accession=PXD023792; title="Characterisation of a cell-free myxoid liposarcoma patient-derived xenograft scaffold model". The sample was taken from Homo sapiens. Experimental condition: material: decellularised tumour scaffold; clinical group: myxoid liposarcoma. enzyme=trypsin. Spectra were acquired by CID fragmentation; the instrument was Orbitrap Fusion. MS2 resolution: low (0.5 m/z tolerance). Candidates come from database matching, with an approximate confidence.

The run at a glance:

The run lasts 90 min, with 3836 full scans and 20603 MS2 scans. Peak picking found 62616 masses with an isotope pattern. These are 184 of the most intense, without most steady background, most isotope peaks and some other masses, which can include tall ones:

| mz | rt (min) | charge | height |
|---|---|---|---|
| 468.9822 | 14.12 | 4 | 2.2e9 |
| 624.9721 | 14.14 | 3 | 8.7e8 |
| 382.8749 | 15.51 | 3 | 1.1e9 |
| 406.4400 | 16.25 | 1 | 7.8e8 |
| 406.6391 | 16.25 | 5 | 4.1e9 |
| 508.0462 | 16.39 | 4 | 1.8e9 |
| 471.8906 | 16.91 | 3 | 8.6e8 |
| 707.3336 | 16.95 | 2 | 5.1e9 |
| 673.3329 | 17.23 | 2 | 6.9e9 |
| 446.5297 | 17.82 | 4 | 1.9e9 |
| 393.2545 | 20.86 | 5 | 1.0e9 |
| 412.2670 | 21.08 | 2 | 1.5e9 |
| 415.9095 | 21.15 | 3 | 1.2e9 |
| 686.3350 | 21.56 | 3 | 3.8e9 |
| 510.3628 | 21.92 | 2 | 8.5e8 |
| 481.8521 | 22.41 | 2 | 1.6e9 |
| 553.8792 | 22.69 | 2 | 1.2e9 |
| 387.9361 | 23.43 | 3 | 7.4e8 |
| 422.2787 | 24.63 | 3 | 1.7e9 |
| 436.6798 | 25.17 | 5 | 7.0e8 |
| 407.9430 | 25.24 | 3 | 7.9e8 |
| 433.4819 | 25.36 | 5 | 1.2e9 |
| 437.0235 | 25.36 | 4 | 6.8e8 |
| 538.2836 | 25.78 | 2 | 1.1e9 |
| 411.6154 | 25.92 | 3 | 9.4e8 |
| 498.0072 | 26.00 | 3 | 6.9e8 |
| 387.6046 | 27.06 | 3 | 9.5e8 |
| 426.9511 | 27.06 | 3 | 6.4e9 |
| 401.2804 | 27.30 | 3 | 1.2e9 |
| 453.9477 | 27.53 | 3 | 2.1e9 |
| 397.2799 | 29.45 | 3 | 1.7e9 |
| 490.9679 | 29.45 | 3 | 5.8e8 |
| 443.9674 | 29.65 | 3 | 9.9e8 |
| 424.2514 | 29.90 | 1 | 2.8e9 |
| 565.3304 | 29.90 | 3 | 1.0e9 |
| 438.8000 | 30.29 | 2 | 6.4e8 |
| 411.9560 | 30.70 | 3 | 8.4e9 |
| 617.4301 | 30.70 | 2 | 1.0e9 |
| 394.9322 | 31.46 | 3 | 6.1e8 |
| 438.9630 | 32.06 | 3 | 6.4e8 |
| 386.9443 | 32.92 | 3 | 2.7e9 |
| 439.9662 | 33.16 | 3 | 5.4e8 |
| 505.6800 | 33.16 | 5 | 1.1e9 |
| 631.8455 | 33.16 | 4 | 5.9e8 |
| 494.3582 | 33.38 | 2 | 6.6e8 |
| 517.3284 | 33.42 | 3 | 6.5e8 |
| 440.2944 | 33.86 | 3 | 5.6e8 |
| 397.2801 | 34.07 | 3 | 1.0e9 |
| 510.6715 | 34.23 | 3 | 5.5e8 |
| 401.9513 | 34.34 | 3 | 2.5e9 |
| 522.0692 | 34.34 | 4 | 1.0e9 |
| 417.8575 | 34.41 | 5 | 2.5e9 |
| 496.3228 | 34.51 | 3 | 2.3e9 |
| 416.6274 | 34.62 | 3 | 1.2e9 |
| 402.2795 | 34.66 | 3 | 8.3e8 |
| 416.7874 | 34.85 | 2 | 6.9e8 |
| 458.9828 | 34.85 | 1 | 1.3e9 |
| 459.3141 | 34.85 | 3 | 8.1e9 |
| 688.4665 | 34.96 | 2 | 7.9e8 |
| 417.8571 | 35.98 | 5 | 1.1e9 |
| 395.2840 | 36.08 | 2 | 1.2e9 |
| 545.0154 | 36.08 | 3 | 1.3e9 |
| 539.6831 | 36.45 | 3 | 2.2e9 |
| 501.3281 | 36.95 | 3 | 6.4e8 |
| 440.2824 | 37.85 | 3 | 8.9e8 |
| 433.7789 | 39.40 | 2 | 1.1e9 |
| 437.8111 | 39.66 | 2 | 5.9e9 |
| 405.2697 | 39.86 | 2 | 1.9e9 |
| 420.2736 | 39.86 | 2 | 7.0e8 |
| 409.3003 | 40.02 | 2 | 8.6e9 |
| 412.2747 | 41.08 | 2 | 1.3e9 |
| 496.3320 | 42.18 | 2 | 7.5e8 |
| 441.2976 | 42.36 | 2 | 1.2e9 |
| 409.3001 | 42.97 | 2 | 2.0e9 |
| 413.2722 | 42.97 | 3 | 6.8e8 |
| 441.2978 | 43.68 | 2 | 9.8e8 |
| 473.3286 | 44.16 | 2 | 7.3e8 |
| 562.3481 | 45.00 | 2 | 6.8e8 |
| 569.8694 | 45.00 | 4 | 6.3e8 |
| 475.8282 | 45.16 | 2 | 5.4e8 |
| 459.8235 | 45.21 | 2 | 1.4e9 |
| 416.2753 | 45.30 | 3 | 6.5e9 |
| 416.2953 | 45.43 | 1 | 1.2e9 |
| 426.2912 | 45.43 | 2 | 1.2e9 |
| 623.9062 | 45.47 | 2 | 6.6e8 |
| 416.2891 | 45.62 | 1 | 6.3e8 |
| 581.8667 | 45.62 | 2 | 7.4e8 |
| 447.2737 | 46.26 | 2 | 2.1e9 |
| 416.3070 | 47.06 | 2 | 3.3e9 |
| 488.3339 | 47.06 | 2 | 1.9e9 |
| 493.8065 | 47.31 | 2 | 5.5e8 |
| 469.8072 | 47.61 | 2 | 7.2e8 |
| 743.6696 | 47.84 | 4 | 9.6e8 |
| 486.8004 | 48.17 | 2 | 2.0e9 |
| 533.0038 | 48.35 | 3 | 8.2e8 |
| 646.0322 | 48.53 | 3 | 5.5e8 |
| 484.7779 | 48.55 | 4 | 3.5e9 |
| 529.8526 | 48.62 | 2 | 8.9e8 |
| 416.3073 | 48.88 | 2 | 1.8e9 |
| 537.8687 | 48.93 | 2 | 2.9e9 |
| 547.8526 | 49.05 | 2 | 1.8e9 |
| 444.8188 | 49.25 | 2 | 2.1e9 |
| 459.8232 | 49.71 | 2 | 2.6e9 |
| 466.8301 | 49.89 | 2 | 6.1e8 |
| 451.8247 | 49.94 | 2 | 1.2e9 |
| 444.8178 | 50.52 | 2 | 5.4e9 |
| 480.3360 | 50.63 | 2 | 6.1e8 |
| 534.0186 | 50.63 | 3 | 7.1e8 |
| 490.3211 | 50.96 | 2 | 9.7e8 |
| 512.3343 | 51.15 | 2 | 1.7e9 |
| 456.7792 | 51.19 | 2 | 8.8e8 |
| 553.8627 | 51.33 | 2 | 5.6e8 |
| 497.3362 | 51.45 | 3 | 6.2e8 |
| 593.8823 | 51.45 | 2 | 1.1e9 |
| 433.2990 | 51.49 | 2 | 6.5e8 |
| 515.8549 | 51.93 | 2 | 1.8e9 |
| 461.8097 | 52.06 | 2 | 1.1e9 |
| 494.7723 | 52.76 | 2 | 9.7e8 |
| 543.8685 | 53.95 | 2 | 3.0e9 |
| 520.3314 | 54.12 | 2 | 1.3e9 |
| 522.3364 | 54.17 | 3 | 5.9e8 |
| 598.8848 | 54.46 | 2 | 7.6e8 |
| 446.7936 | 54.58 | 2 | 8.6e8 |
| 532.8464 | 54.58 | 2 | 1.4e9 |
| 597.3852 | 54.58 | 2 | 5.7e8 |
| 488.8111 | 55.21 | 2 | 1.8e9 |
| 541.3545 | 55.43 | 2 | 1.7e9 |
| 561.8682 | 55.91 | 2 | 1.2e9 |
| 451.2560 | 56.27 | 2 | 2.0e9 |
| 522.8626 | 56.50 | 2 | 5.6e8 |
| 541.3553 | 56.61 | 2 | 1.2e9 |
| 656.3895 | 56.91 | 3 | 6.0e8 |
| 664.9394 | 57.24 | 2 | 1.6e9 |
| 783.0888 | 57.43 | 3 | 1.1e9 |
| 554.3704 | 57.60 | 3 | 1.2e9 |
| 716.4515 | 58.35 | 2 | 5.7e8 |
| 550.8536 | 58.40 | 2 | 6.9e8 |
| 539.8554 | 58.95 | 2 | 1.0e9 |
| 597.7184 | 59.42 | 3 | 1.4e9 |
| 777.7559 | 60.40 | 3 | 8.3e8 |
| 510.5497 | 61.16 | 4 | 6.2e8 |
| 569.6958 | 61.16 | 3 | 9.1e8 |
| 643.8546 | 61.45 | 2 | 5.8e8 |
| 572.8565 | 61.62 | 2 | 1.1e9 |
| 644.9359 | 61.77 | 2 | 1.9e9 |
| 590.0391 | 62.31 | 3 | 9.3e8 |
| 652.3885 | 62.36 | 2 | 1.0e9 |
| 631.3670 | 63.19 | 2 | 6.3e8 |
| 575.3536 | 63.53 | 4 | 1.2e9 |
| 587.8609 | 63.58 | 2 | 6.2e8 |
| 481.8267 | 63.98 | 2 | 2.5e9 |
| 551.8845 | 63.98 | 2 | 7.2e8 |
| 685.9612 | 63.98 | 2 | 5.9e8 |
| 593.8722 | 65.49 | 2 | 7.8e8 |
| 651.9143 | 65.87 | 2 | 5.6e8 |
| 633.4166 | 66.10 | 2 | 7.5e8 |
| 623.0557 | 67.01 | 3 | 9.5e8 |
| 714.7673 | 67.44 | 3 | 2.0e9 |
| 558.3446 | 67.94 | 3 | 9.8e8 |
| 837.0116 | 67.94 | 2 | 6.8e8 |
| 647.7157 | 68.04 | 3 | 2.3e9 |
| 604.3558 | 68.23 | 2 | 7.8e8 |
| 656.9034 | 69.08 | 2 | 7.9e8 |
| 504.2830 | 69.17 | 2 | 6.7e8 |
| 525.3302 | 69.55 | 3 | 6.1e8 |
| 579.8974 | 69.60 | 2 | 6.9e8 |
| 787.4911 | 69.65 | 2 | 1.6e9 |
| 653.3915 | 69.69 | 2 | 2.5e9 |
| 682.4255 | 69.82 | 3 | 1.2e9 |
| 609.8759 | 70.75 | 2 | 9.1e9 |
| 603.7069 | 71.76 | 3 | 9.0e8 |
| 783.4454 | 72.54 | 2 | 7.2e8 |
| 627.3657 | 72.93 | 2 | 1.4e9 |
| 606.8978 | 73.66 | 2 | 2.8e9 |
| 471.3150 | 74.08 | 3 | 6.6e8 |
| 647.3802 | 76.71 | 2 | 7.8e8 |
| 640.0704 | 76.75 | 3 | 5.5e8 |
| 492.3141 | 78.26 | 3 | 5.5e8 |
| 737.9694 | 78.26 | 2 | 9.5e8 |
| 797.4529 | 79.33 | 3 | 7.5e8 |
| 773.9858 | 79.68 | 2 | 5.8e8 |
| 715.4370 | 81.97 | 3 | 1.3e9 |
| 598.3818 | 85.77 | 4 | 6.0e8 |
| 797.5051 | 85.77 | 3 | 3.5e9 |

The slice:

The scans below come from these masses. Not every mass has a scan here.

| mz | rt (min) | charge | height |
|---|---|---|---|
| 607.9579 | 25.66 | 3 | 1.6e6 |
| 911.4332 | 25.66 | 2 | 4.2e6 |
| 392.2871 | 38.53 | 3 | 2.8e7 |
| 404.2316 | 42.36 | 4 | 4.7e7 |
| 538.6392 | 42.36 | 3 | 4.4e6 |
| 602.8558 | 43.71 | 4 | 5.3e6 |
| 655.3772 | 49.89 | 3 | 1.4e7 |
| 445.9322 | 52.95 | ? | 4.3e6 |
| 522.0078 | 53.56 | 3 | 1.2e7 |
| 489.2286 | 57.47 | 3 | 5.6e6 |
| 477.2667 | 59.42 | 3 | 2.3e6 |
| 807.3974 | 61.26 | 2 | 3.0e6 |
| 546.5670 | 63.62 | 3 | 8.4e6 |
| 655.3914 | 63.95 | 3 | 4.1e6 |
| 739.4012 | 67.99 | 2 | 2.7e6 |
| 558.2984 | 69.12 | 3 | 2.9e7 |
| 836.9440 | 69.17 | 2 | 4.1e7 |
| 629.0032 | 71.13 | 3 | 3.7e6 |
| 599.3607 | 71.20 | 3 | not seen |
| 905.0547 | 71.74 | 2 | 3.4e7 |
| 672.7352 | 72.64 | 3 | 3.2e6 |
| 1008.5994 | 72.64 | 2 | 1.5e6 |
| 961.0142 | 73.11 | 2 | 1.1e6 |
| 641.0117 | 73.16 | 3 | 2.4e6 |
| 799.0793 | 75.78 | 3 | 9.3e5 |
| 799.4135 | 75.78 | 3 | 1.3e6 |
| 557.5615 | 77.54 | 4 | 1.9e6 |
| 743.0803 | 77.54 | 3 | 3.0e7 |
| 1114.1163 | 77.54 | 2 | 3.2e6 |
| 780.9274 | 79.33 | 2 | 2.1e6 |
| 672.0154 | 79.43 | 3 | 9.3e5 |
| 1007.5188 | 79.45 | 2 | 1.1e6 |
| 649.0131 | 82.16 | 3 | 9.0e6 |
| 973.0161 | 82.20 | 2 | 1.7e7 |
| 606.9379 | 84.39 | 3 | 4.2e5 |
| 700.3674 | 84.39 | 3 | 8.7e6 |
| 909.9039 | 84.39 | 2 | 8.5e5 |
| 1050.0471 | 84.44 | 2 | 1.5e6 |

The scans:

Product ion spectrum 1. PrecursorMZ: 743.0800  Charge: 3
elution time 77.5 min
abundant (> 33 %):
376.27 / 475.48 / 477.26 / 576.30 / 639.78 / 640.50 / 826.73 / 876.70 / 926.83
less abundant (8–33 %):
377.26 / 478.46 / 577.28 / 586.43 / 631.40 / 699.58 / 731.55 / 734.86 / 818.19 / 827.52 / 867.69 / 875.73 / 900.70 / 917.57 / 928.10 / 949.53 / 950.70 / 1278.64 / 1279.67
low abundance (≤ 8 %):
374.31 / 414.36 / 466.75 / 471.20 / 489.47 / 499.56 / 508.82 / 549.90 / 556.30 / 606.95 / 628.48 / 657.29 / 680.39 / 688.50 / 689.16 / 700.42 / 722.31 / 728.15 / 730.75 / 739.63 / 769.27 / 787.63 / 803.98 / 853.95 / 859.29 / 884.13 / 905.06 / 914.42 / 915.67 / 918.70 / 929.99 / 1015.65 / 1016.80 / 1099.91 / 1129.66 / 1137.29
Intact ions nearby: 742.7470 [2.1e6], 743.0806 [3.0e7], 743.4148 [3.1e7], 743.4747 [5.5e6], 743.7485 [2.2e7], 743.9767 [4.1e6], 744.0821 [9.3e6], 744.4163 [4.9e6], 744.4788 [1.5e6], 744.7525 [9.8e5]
Peak labels:
- y1 +K[TMT6plex], 376.27
- y2 +T, 477.26
- y3 +V, 576.30
- y6 +PLY, 949.53
- y6 2+, 475.48
- y7 2+ +C[Methylthio], 549.90
- y8 2+ +N, 606.95
- y9 2+ +T, 657.29
- b2 +[TMT6plex]-AI, 414.36
- b4 +TI, 628.48
- b5 +A, 699.58
- b7 +SQ, 914.42
- b8 +T, 1015.65
- b9 +N, 1129.66
- b10 +C[Methylthio], 1278.64
- b10 2+, 639.78
- b11 2+ +P, 688.50
- b13 2+ +LY, 826.73
- b14 2+ +V, 875.73
- b15 2+ +T, 926.83
- b9-H2O 2+, 556.30
- b15-H2O 2+, 917.57
- y1 13C, 377.26
- y3 13C, 577.28
- b5 13C, 700.42
- b10 13C, 1279.67
Top hit: [TMT6plex]-AITIASQTNC[Methylthio]PLYVTK[TMT6plex], confident

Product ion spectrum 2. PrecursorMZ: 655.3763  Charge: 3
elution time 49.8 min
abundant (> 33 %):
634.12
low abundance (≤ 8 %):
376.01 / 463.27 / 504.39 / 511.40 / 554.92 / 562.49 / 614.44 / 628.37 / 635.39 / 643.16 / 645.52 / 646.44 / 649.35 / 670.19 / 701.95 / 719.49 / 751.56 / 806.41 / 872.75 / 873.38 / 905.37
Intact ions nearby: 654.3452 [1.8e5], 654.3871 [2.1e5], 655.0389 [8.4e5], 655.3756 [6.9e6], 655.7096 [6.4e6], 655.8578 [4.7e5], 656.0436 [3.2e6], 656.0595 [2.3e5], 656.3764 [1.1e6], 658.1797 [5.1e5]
Peak labels:
- y2 +SK[TMT6plex], 463.27
- b7 2+, 628.37
- b8 2+ +M[Oxidation], 701.95
- b9 2+ +V, 751.56
- precursor-H2O 3+, 649.35
Top hit: [TMT6plex]-YK[TMT6plex]PSSSFM[Oxidation]VSK[TMT6plex], fairly confident

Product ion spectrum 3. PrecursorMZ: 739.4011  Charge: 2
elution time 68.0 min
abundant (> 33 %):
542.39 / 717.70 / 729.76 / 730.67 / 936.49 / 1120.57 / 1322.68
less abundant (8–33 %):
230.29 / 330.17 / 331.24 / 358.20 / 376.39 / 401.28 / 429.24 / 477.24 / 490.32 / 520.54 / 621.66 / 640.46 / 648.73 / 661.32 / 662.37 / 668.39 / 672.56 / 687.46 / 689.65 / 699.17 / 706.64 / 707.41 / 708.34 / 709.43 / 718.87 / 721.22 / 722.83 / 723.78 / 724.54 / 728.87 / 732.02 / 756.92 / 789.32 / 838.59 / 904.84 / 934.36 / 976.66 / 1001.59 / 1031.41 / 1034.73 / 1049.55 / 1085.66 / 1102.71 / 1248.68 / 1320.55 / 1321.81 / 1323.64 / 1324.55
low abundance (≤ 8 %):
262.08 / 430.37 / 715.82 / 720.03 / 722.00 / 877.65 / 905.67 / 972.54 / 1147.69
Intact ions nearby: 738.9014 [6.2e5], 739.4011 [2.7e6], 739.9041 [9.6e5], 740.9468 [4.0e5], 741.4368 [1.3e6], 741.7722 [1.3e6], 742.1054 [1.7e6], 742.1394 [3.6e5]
Peak labels:
- y1 +K[TMT6plex], 376.39
- y2 +T, 477.24
- y3 +Y, 640.46
- y4 +C[Methylthio], 789.32
- y5 +F, 936.49
- y6 +I, 1049.55
- y7 +A, 1120.57
- b1 +[TMT6plex]-Q, 358.20
- b2 +A, 429.24
- b3 +I, 542.39
- b5 +FC[Methylthio], 838.59
- b6 +Y, 1001.59
- b7-NH3, 1085.66
- a1, 330.17
- a2, 401.28
- b7 or y7-H2O, 1102.71
- precursor-H2O 2+, 730.67
- b2 13C, 430.37
Top hit: [TMT6plex]-QAIFC[Methylthio]YTK[TMT6plex], confident

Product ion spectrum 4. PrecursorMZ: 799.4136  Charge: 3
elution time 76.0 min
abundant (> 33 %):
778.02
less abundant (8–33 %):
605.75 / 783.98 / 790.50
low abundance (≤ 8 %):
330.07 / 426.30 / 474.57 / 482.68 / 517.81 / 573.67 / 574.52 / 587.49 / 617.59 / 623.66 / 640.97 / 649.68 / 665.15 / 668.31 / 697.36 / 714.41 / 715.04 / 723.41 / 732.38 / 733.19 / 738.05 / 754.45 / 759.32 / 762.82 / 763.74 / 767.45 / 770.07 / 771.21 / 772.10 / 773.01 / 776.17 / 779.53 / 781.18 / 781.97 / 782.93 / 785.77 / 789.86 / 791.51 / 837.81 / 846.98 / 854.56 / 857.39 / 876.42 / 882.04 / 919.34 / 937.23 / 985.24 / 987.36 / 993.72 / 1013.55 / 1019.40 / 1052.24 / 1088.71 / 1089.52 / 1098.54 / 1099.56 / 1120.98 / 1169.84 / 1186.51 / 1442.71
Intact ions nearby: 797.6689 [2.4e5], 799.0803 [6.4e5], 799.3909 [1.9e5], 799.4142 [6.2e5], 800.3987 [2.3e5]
Peak labels:
- y7, 857.39
- y9 +LQ, 1098.54
- b6 2+, 605.75
Top hit: [TMT6plex]-EK[TMT6plex]YM[Oxidation]ALSLQSFC[Methylthio]PTTR isolated at M+1, leaning

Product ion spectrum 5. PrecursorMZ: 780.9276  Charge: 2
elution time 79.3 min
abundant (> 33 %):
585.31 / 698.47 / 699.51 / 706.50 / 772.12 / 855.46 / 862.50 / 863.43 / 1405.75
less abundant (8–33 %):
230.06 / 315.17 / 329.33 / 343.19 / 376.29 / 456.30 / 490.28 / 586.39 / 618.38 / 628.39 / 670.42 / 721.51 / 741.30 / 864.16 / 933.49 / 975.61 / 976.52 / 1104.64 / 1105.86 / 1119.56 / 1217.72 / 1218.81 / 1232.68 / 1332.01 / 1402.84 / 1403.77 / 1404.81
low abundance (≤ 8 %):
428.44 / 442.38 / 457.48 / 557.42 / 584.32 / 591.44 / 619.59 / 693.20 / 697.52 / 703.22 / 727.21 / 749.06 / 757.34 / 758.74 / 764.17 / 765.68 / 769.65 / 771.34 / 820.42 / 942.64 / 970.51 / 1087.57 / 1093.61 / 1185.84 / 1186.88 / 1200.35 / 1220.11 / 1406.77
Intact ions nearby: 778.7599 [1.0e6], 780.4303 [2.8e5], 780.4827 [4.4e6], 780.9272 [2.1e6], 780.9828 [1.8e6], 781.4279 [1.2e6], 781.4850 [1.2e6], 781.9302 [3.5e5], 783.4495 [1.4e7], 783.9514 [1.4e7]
Peak labels:
- y6, 628.39
- y6 2+, 315.17
- y7 +I, 741.30
- y8 +N, 855.46
- y8 2+, 428.44
- y9 +D, 970.51
- y10 +C[Methylthio], 1119.56
- y11 +I, 1232.68
- b1 +[TMT6plex]-V, 329.33
- b2 +I, 442.38
- b3 +C[Methylthio], 591.44
- b4 +D, 706.50
- b5 +N, 820.42
- b6 +I, 933.49
- b8 +PG, 1087.57
- y3-H2O, 343.19
- y4-H2O, 456.30
- precursor-H2O 2+, 772.12
- y4-H2O 13C, 457.48
Top hit: [TMT6plex]-VIC[Methylthio]DNIPGLVSR, confident

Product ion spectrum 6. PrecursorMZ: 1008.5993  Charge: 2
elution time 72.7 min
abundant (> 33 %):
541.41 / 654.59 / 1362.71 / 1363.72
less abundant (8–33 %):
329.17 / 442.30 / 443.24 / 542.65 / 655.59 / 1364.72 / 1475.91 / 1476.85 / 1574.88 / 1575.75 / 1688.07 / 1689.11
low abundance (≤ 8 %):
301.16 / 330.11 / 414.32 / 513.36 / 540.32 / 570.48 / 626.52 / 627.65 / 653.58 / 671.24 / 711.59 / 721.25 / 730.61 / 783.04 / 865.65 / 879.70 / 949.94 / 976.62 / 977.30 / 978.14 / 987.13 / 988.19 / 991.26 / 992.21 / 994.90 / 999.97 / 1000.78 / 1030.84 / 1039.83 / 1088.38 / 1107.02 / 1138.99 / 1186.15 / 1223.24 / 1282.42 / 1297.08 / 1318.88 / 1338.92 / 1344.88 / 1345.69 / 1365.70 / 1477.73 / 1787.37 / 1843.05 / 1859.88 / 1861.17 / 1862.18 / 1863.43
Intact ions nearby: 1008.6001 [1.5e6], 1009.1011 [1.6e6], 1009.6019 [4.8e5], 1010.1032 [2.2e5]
Peak labels:
- y13, 1362.71
- y14 +I, 1475.91
- y15 +V, 1574.88
- y16 +L, 1688.07
- b1 +[TMT6plex]-V, 329.17
- b2 +L, 442.30
- b3 +V, 541.41
- b4 +I, 654.59
- b8, 1039.83
- b11 +VSI, 1338.92
- y13-NH3, 1345.69
- a1, 301.16
- a2, 414.32
- a3, 513.36
- a4, 626.52
- b2 13C, 443.24
- b4 13C, 655.59
- y13 13C, 1363.72
- y14 13C, 1476.85
- y16 13C, 1689.11
Top hit: [TMT6plex]-VLVIPSSNVSITTSTIR, fairly confident

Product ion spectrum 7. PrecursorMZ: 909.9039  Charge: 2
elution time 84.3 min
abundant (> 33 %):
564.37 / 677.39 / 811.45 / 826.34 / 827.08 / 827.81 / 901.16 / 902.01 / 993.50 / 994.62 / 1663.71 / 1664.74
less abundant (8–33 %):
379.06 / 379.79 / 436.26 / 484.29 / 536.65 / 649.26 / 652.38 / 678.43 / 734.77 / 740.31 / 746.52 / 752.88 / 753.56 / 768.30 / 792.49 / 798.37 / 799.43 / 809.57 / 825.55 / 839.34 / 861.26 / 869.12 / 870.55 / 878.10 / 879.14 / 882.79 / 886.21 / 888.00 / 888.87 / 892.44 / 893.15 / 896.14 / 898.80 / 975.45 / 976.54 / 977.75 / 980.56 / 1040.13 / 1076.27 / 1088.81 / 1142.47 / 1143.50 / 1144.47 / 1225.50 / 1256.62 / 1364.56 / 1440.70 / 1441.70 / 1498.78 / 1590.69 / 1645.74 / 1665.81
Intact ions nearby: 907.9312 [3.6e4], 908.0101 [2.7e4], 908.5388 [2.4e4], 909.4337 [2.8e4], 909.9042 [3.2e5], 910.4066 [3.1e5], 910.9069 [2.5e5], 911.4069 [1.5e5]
Peak labels:
- y6, 652.38
- y7 +F, 799.43
- y9 +PP, 993.50
- y10 +C[Methylthio], 1142.47
- b2 +[TMT6plex]-GC[Methylthio], 436.26
- b3 +Q, 564.37
- b4 +L, 677.39
- b5 +C[Methylthio], 826.34
- b11, 1440.70
- y9-H2O, 975.45
- a4, 649.26
- a5, 798.37
- precursor-H2O 2+, 901.16
- b4 13C, 678.43
- y9 13C, 994.62
- b11 13C, 1441.70
Top hit: [TMT6plex]-GC[Methylthio]QLC[Methylthio]PPFGSEGFR, confident

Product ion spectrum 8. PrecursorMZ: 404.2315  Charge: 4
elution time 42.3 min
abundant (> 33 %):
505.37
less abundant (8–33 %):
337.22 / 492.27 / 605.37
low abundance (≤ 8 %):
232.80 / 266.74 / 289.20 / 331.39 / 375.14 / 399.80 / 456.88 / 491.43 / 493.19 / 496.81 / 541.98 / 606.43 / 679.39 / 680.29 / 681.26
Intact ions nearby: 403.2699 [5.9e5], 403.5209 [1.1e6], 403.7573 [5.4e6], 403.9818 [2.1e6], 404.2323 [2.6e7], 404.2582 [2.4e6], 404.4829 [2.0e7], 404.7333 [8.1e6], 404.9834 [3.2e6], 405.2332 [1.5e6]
Peak labels:
- y5 2+, 456.88
- y6 2+ +P, 505.37
- y6 3+, 337.22
- b2 +[TMT6plex]-C[Methylthio]I, 492.27
- b3 +I, 605.37
- b2 13C, 493.19
- b3 13C, 606.43
Top hit: [TMT6plex]-C[Methylthio]IIPNHEK[TMT6plex]R, confident

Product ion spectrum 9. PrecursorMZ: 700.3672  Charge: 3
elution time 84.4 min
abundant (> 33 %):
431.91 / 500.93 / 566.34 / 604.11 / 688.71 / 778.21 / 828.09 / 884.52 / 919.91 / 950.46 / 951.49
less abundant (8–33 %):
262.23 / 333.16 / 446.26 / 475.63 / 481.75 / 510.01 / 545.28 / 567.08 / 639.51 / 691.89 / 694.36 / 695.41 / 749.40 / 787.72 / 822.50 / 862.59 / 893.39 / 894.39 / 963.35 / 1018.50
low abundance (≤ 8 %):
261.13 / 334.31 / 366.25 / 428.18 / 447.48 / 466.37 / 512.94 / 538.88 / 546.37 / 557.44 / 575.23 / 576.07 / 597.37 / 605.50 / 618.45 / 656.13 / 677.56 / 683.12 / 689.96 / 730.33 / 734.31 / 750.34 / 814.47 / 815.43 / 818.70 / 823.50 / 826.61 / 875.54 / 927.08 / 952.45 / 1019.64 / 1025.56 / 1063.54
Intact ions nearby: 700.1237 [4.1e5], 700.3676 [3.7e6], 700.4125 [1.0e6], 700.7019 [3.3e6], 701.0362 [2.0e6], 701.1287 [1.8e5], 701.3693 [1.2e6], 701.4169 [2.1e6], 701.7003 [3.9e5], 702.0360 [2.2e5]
Peak labels:
- y2 +SR, 262.23
- y3 +A, 333.16
- y4 +I, 446.26
- y5 +V, 545.28
- y6 +C[Methylthio], 694.36
- y7 +Q, 822.50
- y8 +A, 893.39
- y9 +G, 950.46
- y10 +L, 1063.54
- b5, 749.40
- b6 +L, 862.59
- b6 2+, 431.91
- b10 2+, 604.11
- b11 2+ +A, 639.51
- b13 2+ +QC[Methylthio], 778.21
- b16 2+ +VIA, 919.91
- b17 2+ +S, 963.35
- y4-H2O, 428.18
- b8-H2O, 1018.50
- b9-H2O 2+, 566.34
- y6 13C, 695.41
- b5 13C, 750.34
- y7 13C, 823.50
- y9 13C, 951.49
- b8-H2O 13C, 1019.64
Top hit: [TMT6plex]-GM[Oxidation]TTLLSSLGAQC[Methylthio]VIASR, confident

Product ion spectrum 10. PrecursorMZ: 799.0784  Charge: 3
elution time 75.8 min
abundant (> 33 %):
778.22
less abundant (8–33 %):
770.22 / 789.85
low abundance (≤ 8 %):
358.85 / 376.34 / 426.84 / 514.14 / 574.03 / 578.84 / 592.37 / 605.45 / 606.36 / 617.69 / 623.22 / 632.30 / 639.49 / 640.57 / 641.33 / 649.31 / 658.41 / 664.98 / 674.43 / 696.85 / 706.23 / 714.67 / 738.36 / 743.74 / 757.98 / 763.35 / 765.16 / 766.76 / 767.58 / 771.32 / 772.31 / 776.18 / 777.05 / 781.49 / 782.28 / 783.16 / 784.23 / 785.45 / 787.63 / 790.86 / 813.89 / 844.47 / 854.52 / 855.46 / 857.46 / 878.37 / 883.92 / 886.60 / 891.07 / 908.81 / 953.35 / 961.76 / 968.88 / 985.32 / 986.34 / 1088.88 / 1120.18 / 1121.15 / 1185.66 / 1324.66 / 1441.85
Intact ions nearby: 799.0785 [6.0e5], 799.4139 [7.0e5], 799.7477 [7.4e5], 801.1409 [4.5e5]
Peak labels:
- y7, 857.46
- y10 +SLQ, 1185.66
- b8 2+, 706.23
- b12 2+, 961.76
- b9 2+ or y6, 770.22
Top hit: [TMT6plex]-EK[TMT6plex]YM[Oxidation]ALSLQSFC[Methylthio]PTTR, confident

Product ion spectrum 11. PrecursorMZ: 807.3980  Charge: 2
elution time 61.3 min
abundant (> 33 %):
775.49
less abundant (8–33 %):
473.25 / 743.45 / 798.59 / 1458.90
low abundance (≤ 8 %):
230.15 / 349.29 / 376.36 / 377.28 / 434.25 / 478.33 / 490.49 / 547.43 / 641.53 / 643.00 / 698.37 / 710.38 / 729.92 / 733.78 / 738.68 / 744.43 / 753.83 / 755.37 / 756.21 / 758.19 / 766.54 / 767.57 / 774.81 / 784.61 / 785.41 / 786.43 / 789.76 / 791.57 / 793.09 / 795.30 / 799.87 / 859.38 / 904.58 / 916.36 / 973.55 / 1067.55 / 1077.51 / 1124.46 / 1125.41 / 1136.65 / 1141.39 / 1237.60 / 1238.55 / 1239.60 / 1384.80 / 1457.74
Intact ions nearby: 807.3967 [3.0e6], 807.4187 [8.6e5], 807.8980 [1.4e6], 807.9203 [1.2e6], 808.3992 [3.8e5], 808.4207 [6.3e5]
Peak labels:
- y1 +K[TMT6plex], 376.36
- y3 +GN, 547.43
- y6 +GC[Methylthio]Y, 916.36
- y7 +G, 973.55
- y8 +Y, 1136.65
- y9 +T, 1237.60
- b1 +[TMT6plex]-F, 377.28
- b2 +T, 478.33
- b4 +YG, 698.37
- b6 +GC[Methylthio], 904.58
- b7 +Y, 1067.55
- b9 +GN, 1238.55
- y2-NH3, 473.25
- a1, 349.29
- precursor-H2O 2+, 798.59
- b9 13C, 1239.60
Top hit: [TMT6plex]-FTYGGC[Methylthio]YGNK[TMT6plex], confident

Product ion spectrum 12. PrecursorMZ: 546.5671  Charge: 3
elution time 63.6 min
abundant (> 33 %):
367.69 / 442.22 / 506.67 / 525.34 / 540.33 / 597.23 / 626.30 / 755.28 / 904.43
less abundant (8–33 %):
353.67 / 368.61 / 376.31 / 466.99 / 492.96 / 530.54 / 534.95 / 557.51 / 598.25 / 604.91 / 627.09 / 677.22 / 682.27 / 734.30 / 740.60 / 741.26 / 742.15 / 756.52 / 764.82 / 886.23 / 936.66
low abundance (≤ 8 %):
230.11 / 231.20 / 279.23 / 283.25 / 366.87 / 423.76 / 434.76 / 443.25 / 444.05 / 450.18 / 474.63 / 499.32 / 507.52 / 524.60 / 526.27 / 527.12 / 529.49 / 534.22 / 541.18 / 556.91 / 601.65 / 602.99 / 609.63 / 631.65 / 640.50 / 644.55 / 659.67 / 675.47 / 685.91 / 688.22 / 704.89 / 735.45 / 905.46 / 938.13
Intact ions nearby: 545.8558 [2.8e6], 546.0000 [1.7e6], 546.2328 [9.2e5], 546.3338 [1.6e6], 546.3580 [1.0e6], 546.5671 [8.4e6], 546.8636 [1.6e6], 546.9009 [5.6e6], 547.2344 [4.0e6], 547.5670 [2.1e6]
Peak labels:
- y1 +K[TMT6plex], 376.31
- y2 +C[Methylthio], 525.34
- y3 +T, 626.30
- y4 +E, 755.28
- y5 +C[Methylthio], 904.43
- b2 +[TMT6plex]-AC[Methylthio], 450.18
- b3 +F, 597.23
- b4 +H, 734.30
- b4 2+, 367.69
- b5 2+ +C[Methylthio], 442.22
- b6 2+ +E, 506.67
- b7 2+ +T, 557.51
- b8 2+ +C[Methylthio], 631.65
- y2 13C, 526.27
- b3 13C, 598.25
- b4 13C, 735.45
- y5 13C, 905.46
Top hit: [TMT6plex]-AC[Methylthio]FHC[Methylthio]ETC[Methylthio]K[TMT6plex], confident

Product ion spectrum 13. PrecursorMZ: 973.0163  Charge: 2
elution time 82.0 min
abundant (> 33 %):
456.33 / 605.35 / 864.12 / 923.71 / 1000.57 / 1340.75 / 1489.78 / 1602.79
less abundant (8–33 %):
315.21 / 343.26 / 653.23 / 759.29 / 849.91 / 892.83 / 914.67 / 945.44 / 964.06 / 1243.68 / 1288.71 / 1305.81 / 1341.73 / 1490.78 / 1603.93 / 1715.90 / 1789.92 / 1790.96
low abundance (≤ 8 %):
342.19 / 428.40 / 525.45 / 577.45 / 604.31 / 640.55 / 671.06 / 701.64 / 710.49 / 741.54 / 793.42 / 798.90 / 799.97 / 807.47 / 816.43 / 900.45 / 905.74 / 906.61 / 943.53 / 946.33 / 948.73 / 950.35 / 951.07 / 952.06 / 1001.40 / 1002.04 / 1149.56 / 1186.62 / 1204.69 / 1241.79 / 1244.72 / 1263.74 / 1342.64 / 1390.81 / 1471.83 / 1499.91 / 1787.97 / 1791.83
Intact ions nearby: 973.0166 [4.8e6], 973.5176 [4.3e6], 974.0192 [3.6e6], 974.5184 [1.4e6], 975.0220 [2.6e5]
Peak labels:
- y6, 640.55
- y8 +FR, 943.53
- y9 +G, 1000.57
- y11 +GE, 1186.62
- y12 +G, 1243.68
- y13 +P, 1340.75
- y13 2+, 671.06
- y14 +C[Methylthio], 1489.78
- y15 +L, 1602.79
- b1 +[TMT6plex]-I, 343.26
- b2 +L, 456.33
- b3 +C[Methylthio], 605.35
- b5 +PG, 759.29
- b6 +G, 816.43
- b7 +E, 945.44
- b9 +GF, 1149.56
- b10 +R, 1305.81
- b10 2+, 653.23
- b13 2+ +PNP, 807.47
- b14 2+ +I, 864.12
- b15 2+ +T, 914.67
- y5-H2O, 525.45
- y14-H2O, 1471.83
- b5-H2O, 741.54
- b10-NH3, 1288.71
- a2, 428.40
- a3, 577.45
- a1 or y3-NH3, 315.21
- precursor-H2O 2+, 964.06
- b7 13C, 946.33
- y9 13C, 1001.40
- y12 13C, 1244.72
- y13 13C, 1341.73
- y14 13C, 1490.78
- y15 13C, 1603.93
Top hit: [TMT6plex]-ILC[Methylthio]PGGEGFRPNPITV, confident

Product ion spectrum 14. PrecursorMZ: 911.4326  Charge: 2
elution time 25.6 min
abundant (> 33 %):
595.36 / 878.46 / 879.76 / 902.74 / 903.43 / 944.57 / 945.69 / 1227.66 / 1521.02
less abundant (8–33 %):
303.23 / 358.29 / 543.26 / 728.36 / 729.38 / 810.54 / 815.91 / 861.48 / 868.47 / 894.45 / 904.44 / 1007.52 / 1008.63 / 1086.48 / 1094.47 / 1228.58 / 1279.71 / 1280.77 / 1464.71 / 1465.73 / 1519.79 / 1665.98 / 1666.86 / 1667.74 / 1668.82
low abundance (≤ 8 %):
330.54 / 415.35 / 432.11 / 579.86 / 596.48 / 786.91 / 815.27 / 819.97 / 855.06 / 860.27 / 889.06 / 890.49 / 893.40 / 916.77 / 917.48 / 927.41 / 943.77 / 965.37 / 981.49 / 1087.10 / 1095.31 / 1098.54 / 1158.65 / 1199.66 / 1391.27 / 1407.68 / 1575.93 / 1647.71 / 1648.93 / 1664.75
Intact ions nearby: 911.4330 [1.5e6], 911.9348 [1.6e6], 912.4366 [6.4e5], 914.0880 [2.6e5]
Peak labels:
- y2 +QR, 303.23
- y4 +YE, 595.36
- y7 +PGE, 878.46
- y8 +E, 1007.52
- y9 +S, 1094.47
- y11 +GQ, 1279.71
- y12 +Q, 1407.68
- y13 +G, 1464.71
- b1 +[TMT6plex]-Q, 358.29
- b2 +G, 415.35
- b3 +Q, 543.26
- b5 +GQ, 728.36
- b7 +SE, 944.57
- b9 +PG, 1098.54
- b10 +E, 1227.66
- b12 +YE, 1519.79
- b13 +Q, 1647.71
- y7-NH3, 861.48
- b7-NH3, 927.41
- a10, 1199.66
- precursor-H2O 2+, 902.74
- y4 13C, 596.48
- b5 13C, 729.38
- b7 13C, 945.69
- y9 13C, 1095.31
- b10 13C, 1228.58
Top hit: [TMT6plex]-QGQGQSEPGEYEQR, confident

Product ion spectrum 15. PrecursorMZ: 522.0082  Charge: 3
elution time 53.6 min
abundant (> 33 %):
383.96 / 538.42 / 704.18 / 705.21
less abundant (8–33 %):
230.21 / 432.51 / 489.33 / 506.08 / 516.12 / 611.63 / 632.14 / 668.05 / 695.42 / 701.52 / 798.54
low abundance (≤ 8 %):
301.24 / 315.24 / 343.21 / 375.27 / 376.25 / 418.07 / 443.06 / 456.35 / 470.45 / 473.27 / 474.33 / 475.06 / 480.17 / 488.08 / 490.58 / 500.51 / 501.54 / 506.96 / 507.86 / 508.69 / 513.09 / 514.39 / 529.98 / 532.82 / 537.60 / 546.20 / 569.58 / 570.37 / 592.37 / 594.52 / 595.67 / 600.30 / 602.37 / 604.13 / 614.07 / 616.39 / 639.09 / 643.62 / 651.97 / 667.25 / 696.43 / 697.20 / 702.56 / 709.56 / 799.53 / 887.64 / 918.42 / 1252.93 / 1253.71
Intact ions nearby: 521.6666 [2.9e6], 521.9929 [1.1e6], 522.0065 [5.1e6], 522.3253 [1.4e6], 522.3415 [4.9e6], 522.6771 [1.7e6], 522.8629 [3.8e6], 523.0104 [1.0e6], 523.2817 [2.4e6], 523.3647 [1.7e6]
Peak labels:
- y1 +K[TMT6plex], 376.25
- y2 +I, 489.33
- y3 +L, 602.37
- y6 2+ +M[Oxidation]K[TMT6plex]D, 611.63
- b1 +[TMT6plex]-I, 343.21
- a1, 315.24
- precursor-H2O 3+, 516.12
Top hit: [TMT6plex]-IM[Oxidation]K[TMT6plex]DLIK[TMT6plex], tentative; or [TMT6plex]-IK[TMT6plex]YDPLK[TMT6plex], doubtful
Another sequence also explains some of the peaks.

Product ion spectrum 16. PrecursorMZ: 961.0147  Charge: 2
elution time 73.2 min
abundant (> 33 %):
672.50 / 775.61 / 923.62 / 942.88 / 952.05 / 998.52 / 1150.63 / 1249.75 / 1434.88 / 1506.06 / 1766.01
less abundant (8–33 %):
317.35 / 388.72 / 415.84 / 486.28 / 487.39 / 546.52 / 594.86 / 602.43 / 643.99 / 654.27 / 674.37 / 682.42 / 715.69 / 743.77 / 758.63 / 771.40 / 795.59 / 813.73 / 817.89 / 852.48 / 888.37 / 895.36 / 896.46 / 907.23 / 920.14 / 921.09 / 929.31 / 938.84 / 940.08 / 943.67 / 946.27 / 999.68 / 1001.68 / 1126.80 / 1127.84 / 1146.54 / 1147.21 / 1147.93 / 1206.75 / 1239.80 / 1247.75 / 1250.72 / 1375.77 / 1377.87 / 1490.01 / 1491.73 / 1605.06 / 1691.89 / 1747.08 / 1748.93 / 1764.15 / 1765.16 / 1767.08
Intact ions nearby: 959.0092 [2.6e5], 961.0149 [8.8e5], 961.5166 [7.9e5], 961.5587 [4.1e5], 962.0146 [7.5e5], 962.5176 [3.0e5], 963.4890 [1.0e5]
Peak labels:
- y6, 546.52
- y8 +GA, 674.37
- y9 +T, 775.61
- y10 +I, 888.37
- y11 +L, 1001.68
- y12 +C[Methylthio], 1150.63
- y13 +V, 1249.75
- y14 +Q, 1377.87
- y15 +G, 1434.88
- y16 +A, 1506.06
- y17 +V, 1605.06
- b1 +[TMT6plex]-S, 317.35
- b3 +VA, 487.39
- b5 +GQ, 672.50
- b6 +V, 771.40
- b9 +C[Methylthio]LI, 1146.54
- b10 +T, 1247.75
- b12 +GA, 1375.77
- b17, 1747.08
- precursor-H2O 2+, 952.05
- y13 13C, 1250.72
Top hit: [TMT6plex]-SVAGQVC[Methylthio]LITGAGSGLGR, confident

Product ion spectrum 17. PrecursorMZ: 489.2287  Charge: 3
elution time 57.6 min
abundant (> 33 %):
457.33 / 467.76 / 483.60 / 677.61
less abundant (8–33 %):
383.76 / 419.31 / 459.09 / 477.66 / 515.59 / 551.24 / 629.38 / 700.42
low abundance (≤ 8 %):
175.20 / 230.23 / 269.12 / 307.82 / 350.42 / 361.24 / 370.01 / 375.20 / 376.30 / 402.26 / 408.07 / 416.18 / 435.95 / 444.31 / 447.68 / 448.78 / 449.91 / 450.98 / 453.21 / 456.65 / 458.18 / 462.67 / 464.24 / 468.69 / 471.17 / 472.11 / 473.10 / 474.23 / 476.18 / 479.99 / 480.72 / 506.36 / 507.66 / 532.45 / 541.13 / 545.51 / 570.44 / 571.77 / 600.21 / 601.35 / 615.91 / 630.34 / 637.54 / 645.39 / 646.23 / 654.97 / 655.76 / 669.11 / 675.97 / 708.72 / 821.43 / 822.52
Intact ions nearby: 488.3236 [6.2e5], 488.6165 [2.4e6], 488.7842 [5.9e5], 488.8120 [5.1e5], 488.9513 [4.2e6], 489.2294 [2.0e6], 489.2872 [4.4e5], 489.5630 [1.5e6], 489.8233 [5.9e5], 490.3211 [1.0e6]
Peak labels:
- y1 +R, 175.20
- y4 +NLC[Methylthio], 551.24
- y5 +C[Methylthio], 700.42
- b2 +[TMT6plex]-TA, 402.26
- b4 +LN, 629.38
- b5 2+ +H, 383.76
- y6 2+ or y3-H2O, 419.31
- b7 2+ or b3, 515.59
- precursor-H2O 3+, 483.60
- b4 13C, 630.34
Top hit: [TMT6plex]-TALNHC[Methylthio]NLC[Methylthio]R, fairly confident

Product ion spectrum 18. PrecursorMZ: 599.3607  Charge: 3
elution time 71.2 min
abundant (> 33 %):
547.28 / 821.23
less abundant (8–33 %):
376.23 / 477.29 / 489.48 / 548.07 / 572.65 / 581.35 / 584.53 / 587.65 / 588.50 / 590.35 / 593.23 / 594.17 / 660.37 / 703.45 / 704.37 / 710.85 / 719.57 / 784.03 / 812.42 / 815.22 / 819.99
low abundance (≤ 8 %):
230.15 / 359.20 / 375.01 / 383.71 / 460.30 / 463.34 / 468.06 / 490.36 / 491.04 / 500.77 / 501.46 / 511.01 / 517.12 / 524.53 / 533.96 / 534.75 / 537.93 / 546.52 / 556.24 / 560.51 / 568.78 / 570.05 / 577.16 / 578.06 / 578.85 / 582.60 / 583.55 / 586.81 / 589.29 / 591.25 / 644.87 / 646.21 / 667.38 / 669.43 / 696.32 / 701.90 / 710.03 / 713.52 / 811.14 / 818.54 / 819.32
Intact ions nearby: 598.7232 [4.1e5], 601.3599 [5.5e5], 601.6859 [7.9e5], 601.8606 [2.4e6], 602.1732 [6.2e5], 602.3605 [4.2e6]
Peak labels:
- y1 +K[TMT6plex], 376.23
- y2 +T, 477.29
- y3 +L, 590.35
- y4 +I, 703.45
- y5 +D, 818.54
- y6 2+ +K[TMT6plex], 588.50
- y8 2+ +C[Methylthio]I, 719.57
- b5 2+, 547.28
- b7 2+ +IL, 660.37
- a3, 593.23
- y3 13C, 591.25
- y4 13C, 704.37
Top hit: [TMT6plex]-EC[Methylthio]IK[TMT6plex]DILTK[TMT6plex], confident

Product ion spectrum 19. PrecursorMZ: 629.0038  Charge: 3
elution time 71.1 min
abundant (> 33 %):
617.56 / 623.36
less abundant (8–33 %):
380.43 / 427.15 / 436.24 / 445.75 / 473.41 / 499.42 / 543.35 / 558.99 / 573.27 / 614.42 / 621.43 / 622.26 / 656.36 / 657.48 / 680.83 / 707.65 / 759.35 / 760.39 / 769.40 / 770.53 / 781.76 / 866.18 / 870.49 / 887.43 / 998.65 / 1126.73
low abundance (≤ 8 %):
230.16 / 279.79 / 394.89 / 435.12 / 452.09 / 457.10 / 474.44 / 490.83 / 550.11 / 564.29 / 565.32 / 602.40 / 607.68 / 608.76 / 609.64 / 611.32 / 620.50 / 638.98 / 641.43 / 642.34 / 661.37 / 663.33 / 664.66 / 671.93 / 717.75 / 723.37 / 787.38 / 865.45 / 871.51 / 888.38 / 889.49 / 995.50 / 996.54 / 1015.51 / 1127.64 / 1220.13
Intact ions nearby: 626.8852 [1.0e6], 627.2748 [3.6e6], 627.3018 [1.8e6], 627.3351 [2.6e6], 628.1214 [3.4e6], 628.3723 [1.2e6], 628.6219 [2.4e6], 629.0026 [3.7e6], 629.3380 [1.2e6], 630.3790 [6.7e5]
Peak labels:
- y3 +QC[Methylthio]R, 452.09
- y5 +GL, 622.26
- y6 +H, 759.35
- y6 2+, 380.43
- y7 +Q, 887.43
- y8 +Q, 1015.51
- y9 2+ +T, 558.99
- y11 2+ +LL, 671.93
- b3 +[TMT6plex]-LAE, 543.35
- b4 +L, 656.36
- b5 +L, 769.40
- b6 +T, 870.49
- b7 +Q, 998.65
- b8 +Q, 1126.73
- b12 2+, 781.76
- b7-H2O 2+, 490.83
- b4 13C, 657.48
- y6 13C, 760.39
- b5 13C, 770.53
- b6 13C, 871.51
- y7 13C, 888.38
- b8 13C, 1127.64
Top hit: [TMT6plex]-LAELLTQQHGLQC[Methylthio]R, confident

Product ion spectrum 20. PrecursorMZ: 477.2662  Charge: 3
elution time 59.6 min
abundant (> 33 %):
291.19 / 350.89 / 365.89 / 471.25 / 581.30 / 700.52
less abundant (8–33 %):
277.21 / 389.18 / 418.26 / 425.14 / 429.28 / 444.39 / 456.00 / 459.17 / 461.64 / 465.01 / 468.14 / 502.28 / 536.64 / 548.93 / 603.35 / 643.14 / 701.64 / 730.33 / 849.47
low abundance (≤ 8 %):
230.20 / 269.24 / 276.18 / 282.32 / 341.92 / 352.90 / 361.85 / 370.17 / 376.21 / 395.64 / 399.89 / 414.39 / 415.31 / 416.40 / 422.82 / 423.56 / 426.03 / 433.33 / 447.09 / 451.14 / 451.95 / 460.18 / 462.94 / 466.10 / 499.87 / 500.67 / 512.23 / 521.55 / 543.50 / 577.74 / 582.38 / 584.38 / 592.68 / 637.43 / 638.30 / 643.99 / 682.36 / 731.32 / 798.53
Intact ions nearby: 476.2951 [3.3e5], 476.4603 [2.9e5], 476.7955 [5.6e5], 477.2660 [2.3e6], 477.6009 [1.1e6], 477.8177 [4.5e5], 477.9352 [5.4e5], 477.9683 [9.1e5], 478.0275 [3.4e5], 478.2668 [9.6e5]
Peak labels:
- y2 +TR, 276.18
- y3 +L, 389.18
- y4 +L, 502.28
- y5 +T, 603.35
- y6 +P, 700.52
- y6 2+, 350.89
- y7 +C[Methylthio], 849.47
- y7 2+, 425.14
- b2 +[TMT6plex]-IT, 444.39
- b3 +H, 581.30
- b3 2+, 291.19
- b4 +C[Methylthio], 730.33
- b4 2+, 365.89
- b6 2+ +PT, 465.01
- b6-H2O 2+, 456.00
- precursor-H2O 3+, 471.25
- b3 13C, 582.38
- y6 13C, 701.64
- b4 13C, 731.32
Top hit: [TMT6plex]-ITHC[Methylthio]PTLLTR, confident

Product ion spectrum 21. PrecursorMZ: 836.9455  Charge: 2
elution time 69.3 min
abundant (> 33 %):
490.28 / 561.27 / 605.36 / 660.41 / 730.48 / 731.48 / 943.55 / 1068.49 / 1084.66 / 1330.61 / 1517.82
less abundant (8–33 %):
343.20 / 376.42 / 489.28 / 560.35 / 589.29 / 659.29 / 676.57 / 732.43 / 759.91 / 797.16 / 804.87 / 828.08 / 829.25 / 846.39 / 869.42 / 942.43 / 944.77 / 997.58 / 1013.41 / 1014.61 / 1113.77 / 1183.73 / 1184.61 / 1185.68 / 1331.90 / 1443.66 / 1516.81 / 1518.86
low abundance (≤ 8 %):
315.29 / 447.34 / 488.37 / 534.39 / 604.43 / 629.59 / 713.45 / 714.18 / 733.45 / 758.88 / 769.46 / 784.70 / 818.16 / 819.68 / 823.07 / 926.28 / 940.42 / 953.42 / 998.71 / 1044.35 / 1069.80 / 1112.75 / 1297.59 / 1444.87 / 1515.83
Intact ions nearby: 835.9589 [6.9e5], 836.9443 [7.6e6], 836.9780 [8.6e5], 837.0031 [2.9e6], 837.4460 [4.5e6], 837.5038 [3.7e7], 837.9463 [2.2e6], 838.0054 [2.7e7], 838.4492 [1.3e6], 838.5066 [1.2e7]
Peak labels:
- y1 +K[TMT6plex], 376.42
- y2 +A, 447.34
- y3 +S, 534.39
- y4 +A, 605.36
- y6 +C[Methylthio]D, 869.42
- y7 +A, 940.42
- y8 +G, 997.58
- y9 +S, 1084.66
- y10 +V, 1183.73
- y11 +F, 1330.61
- b1 +[TMT6plex]-L, 343.20
- b2 +F, 490.28
- b3 +V, 589.29
- b4 +S, 676.57
- b5 +G, 733.45
- b7 +AC[Methylthio], 953.42
- b8 +D, 1068.49
- b11 +ASA, 1297.59
- a1, 315.29
- a3, 561.27
- precursor-H2O 2+, 828.08
- y8 13C, 998.71
- y10 13C, 1184.61
Top hit: [TMT6plex]-LFVSGAC[Methylthio]DASAK[TMT6plex], confident

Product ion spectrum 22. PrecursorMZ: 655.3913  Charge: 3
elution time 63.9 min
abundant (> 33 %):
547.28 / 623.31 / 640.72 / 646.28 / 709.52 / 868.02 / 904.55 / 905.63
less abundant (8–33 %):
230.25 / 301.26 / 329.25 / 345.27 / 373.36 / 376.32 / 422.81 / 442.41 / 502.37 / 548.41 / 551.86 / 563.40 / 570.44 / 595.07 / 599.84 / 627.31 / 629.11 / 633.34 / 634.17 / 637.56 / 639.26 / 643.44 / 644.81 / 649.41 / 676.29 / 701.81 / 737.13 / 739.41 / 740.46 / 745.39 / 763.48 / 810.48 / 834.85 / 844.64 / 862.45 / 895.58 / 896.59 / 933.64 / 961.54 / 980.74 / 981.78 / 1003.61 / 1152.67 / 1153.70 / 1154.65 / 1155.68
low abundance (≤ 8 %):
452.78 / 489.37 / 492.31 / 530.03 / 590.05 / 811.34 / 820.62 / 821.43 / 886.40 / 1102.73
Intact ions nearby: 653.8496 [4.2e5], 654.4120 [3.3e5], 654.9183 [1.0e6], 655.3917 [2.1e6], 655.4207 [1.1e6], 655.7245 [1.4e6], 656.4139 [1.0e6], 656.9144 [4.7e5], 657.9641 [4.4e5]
Peak labels:
- y5, 547.28
- y6 +K[TMT6plex], 904.55
- y6 2+, 452.78
- y7 +V, 1003.61
- y7 2+, 502.37
- y8 +V, 1102.73
- y8 2+, 551.86
- y10 2+ +SV, 644.81
- y11 2+ +I, 701.81
- y12 2+ +A, 737.13
- y13 2+ +F, 810.48
- b1 +[TMT6plex]-D, 345.27
- b2 +F, 492.31
- b3 +A, 563.40
- b4 +I, 676.29
- b5 +S, 763.48
- b6 +V, 862.45
- b7 +V, 961.54
- b9 2+ +VK[TMT6plex], 709.52
- b13 2+, 895.58
- b5-H2O, 745.39
- precursor-H2O 3+, 649.41
- y5 13C, 548.41
- y6 13C, 905.63
Top hit: [TMT6plex]-DFAISVVVK[TMT6plex]PSSTR, confident

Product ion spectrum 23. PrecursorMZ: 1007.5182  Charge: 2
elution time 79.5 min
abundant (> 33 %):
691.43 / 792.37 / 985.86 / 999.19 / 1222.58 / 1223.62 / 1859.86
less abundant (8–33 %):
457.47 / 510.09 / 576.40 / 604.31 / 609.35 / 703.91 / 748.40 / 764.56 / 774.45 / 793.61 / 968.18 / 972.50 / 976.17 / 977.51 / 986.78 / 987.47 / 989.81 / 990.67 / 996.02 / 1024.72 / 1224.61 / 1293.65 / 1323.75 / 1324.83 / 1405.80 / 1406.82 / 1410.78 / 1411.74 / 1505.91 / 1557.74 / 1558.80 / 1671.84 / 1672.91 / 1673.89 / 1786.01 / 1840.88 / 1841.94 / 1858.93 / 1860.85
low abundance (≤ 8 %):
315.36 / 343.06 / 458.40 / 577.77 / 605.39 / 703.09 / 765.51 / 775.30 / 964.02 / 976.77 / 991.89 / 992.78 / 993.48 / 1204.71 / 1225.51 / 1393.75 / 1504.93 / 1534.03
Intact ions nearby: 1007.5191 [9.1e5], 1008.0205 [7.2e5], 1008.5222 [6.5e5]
Peak labels:
- y4, 510.09
- y5 +V, 609.35
- y9, 1024.72
- y11 +PT, 1222.58
- y12 +T, 1323.75
- y13 +S, 1410.78
- y14 +F, 1557.74
- y15 +N, 1671.84
- b2 +[TMT6plex]-LN, 457.47
- b3 +F, 604.31
- b4 +S, 691.43
- b5 +T, 792.37
- b7 +PT, 990.67
- b11, 1405.80
- b12 +V, 1504.93
- y11-H2O, 1204.71
- y13-NH3, 1393.75
- b5-H2O, 774.45
- b7-H2O, 972.50
- b14-H2O, 1672.91
- a1, 315.36
- a3, 576.40
- a5, 764.56
- b2 13C, 458.40
- b5-H2O 13C, 775.30
- y12 13C, 1324.83
- b11 13C, 1406.82
- y13 13C, 1411.74
- y14 13C, 1558.80
- b14-H2O 13C, 1673.89
Top hit: [TMT6plex]-LNFSTPTSTNIVSVC[Methylthio]R, confident

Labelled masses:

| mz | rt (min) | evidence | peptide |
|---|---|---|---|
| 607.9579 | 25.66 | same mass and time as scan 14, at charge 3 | [TMT6plex]-QGQGQSEPGEYEQR |
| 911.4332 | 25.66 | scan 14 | [TMT6plex]-QGQGQSEPGEYEQR |
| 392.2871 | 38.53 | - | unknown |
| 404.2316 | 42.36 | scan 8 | [TMT6plex]-C[Methylthio]IIPNHEK[TMT6plex]R |
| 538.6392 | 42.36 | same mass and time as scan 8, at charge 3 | [TMT6plex]-C[Methylthio]IIPNHEK[TMT6plex]R |
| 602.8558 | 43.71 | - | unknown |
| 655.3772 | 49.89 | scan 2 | [TMT6plex]-YK[TMT6plex]PSSSFM[Oxidation]VSK[TMT6plex] |
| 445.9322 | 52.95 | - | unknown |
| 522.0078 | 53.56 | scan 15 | [TMT6plex]-IM[Oxidation]K[TMT6plex]DLIK[TMT6plex] (uncertain) |
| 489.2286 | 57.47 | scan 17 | [TMT6plex]-TALNHC[Methylthio]NLC[Methylthio]R |
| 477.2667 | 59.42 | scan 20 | [TMT6plex]-ITHC[Methylthio]PTLLTR |
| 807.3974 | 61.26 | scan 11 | [TMT6plex]-FTYGGC[Methylthio]YGNK[TMT6plex] |
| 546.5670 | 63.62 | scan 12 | [TMT6plex]-AC[Methylthio]FHC[Methylthio]ETC[Methylthio]K[TMT6plex] |
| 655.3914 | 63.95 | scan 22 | [TMT6plex]-DFAISVVVK[TMT6plex]PSSTR |
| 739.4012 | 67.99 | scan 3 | [TMT6plex]-QAIFC[Methylthio]YTK[TMT6plex] |
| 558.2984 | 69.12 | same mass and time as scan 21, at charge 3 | [TMT6plex]-LFVSGAC[Methylthio]DASAK[TMT6plex] |
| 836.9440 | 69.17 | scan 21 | [TMT6plex]-LFVSGAC[Methylthio]DASAK[TMT6plex] |
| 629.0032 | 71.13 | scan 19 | [TMT6plex]-LAELLTQQHGLQC[Methylthio]R |
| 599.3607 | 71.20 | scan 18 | [TMT6plex]-EC[Methylthio]IK[TMT6plex]DILTK[TMT6plex] |
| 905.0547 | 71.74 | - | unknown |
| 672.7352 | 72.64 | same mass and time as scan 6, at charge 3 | [TMT6plex]-VLVIPSSNVSITTSTIR |
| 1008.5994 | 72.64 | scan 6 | [TMT6plex]-VLVIPSSNVSITTSTIR |
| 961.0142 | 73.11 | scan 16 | [TMT6plex]-SVAGQVC[Methylthio]LITGAGSGLGR |
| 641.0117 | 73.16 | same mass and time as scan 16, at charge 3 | [TMT6plex]-SVAGQVC[Methylthio]LITGAGSGLGR |
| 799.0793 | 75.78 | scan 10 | [TMT6plex]-EK[TMT6plex]YM[Oxidation]ALSLQSFC[Methylthio]PTTR |
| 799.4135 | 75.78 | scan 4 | [TMT6plex]-EK[TMT6plex]YM[Oxidation]ALSLQSFC[Methylthio]PTTR isolated at M+1 (uncertain) |
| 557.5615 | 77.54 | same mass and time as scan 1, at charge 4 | [TMT6plex]-AITIASQTNC[Methylthio]PLYVTK[TMT6plex] |
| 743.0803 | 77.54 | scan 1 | [TMT6plex]-AITIASQTNC[Methylthio]PLYVTK[TMT6plex] |
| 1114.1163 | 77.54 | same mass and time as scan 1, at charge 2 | [TMT6plex]-AITIASQTNC[Methylthio]PLYVTK[TMT6plex] |
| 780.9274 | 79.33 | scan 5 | [TMT6plex]-VIC[Methylthio]DNIPGLVSR |
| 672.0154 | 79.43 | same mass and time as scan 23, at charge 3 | [TMT6plex]-LNFSTPTSTNIVSVC[Methylthio]R |
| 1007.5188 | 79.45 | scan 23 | [TMT6plex]-LNFSTPTSTNIVSVC[Methylthio]R |
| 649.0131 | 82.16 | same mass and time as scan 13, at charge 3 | [TMT6plex]-ILC[Methylthio]PGGEGFRPNPITV |
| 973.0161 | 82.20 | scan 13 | [TMT6plex]-ILC[Methylthio]PGGEGFRPNPITV |
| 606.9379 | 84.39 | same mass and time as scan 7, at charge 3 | [TMT6plex]-GC[Methylthio]QLC[Methylthio]PPFGSEGFR |
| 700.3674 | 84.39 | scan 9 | [TMT6plex]-GM[Oxidation]TTLLSSLGAQC[Methylthio]VIASR |
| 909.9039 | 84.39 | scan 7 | [TMT6plex]-GC[Methylthio]QLC[Methylthio]PPFGSEGFR |
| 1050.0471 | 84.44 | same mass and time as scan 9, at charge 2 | [TMT6plex]-GM[Oxidation]TTLLSSLGAQC[Methylthio]VIASR |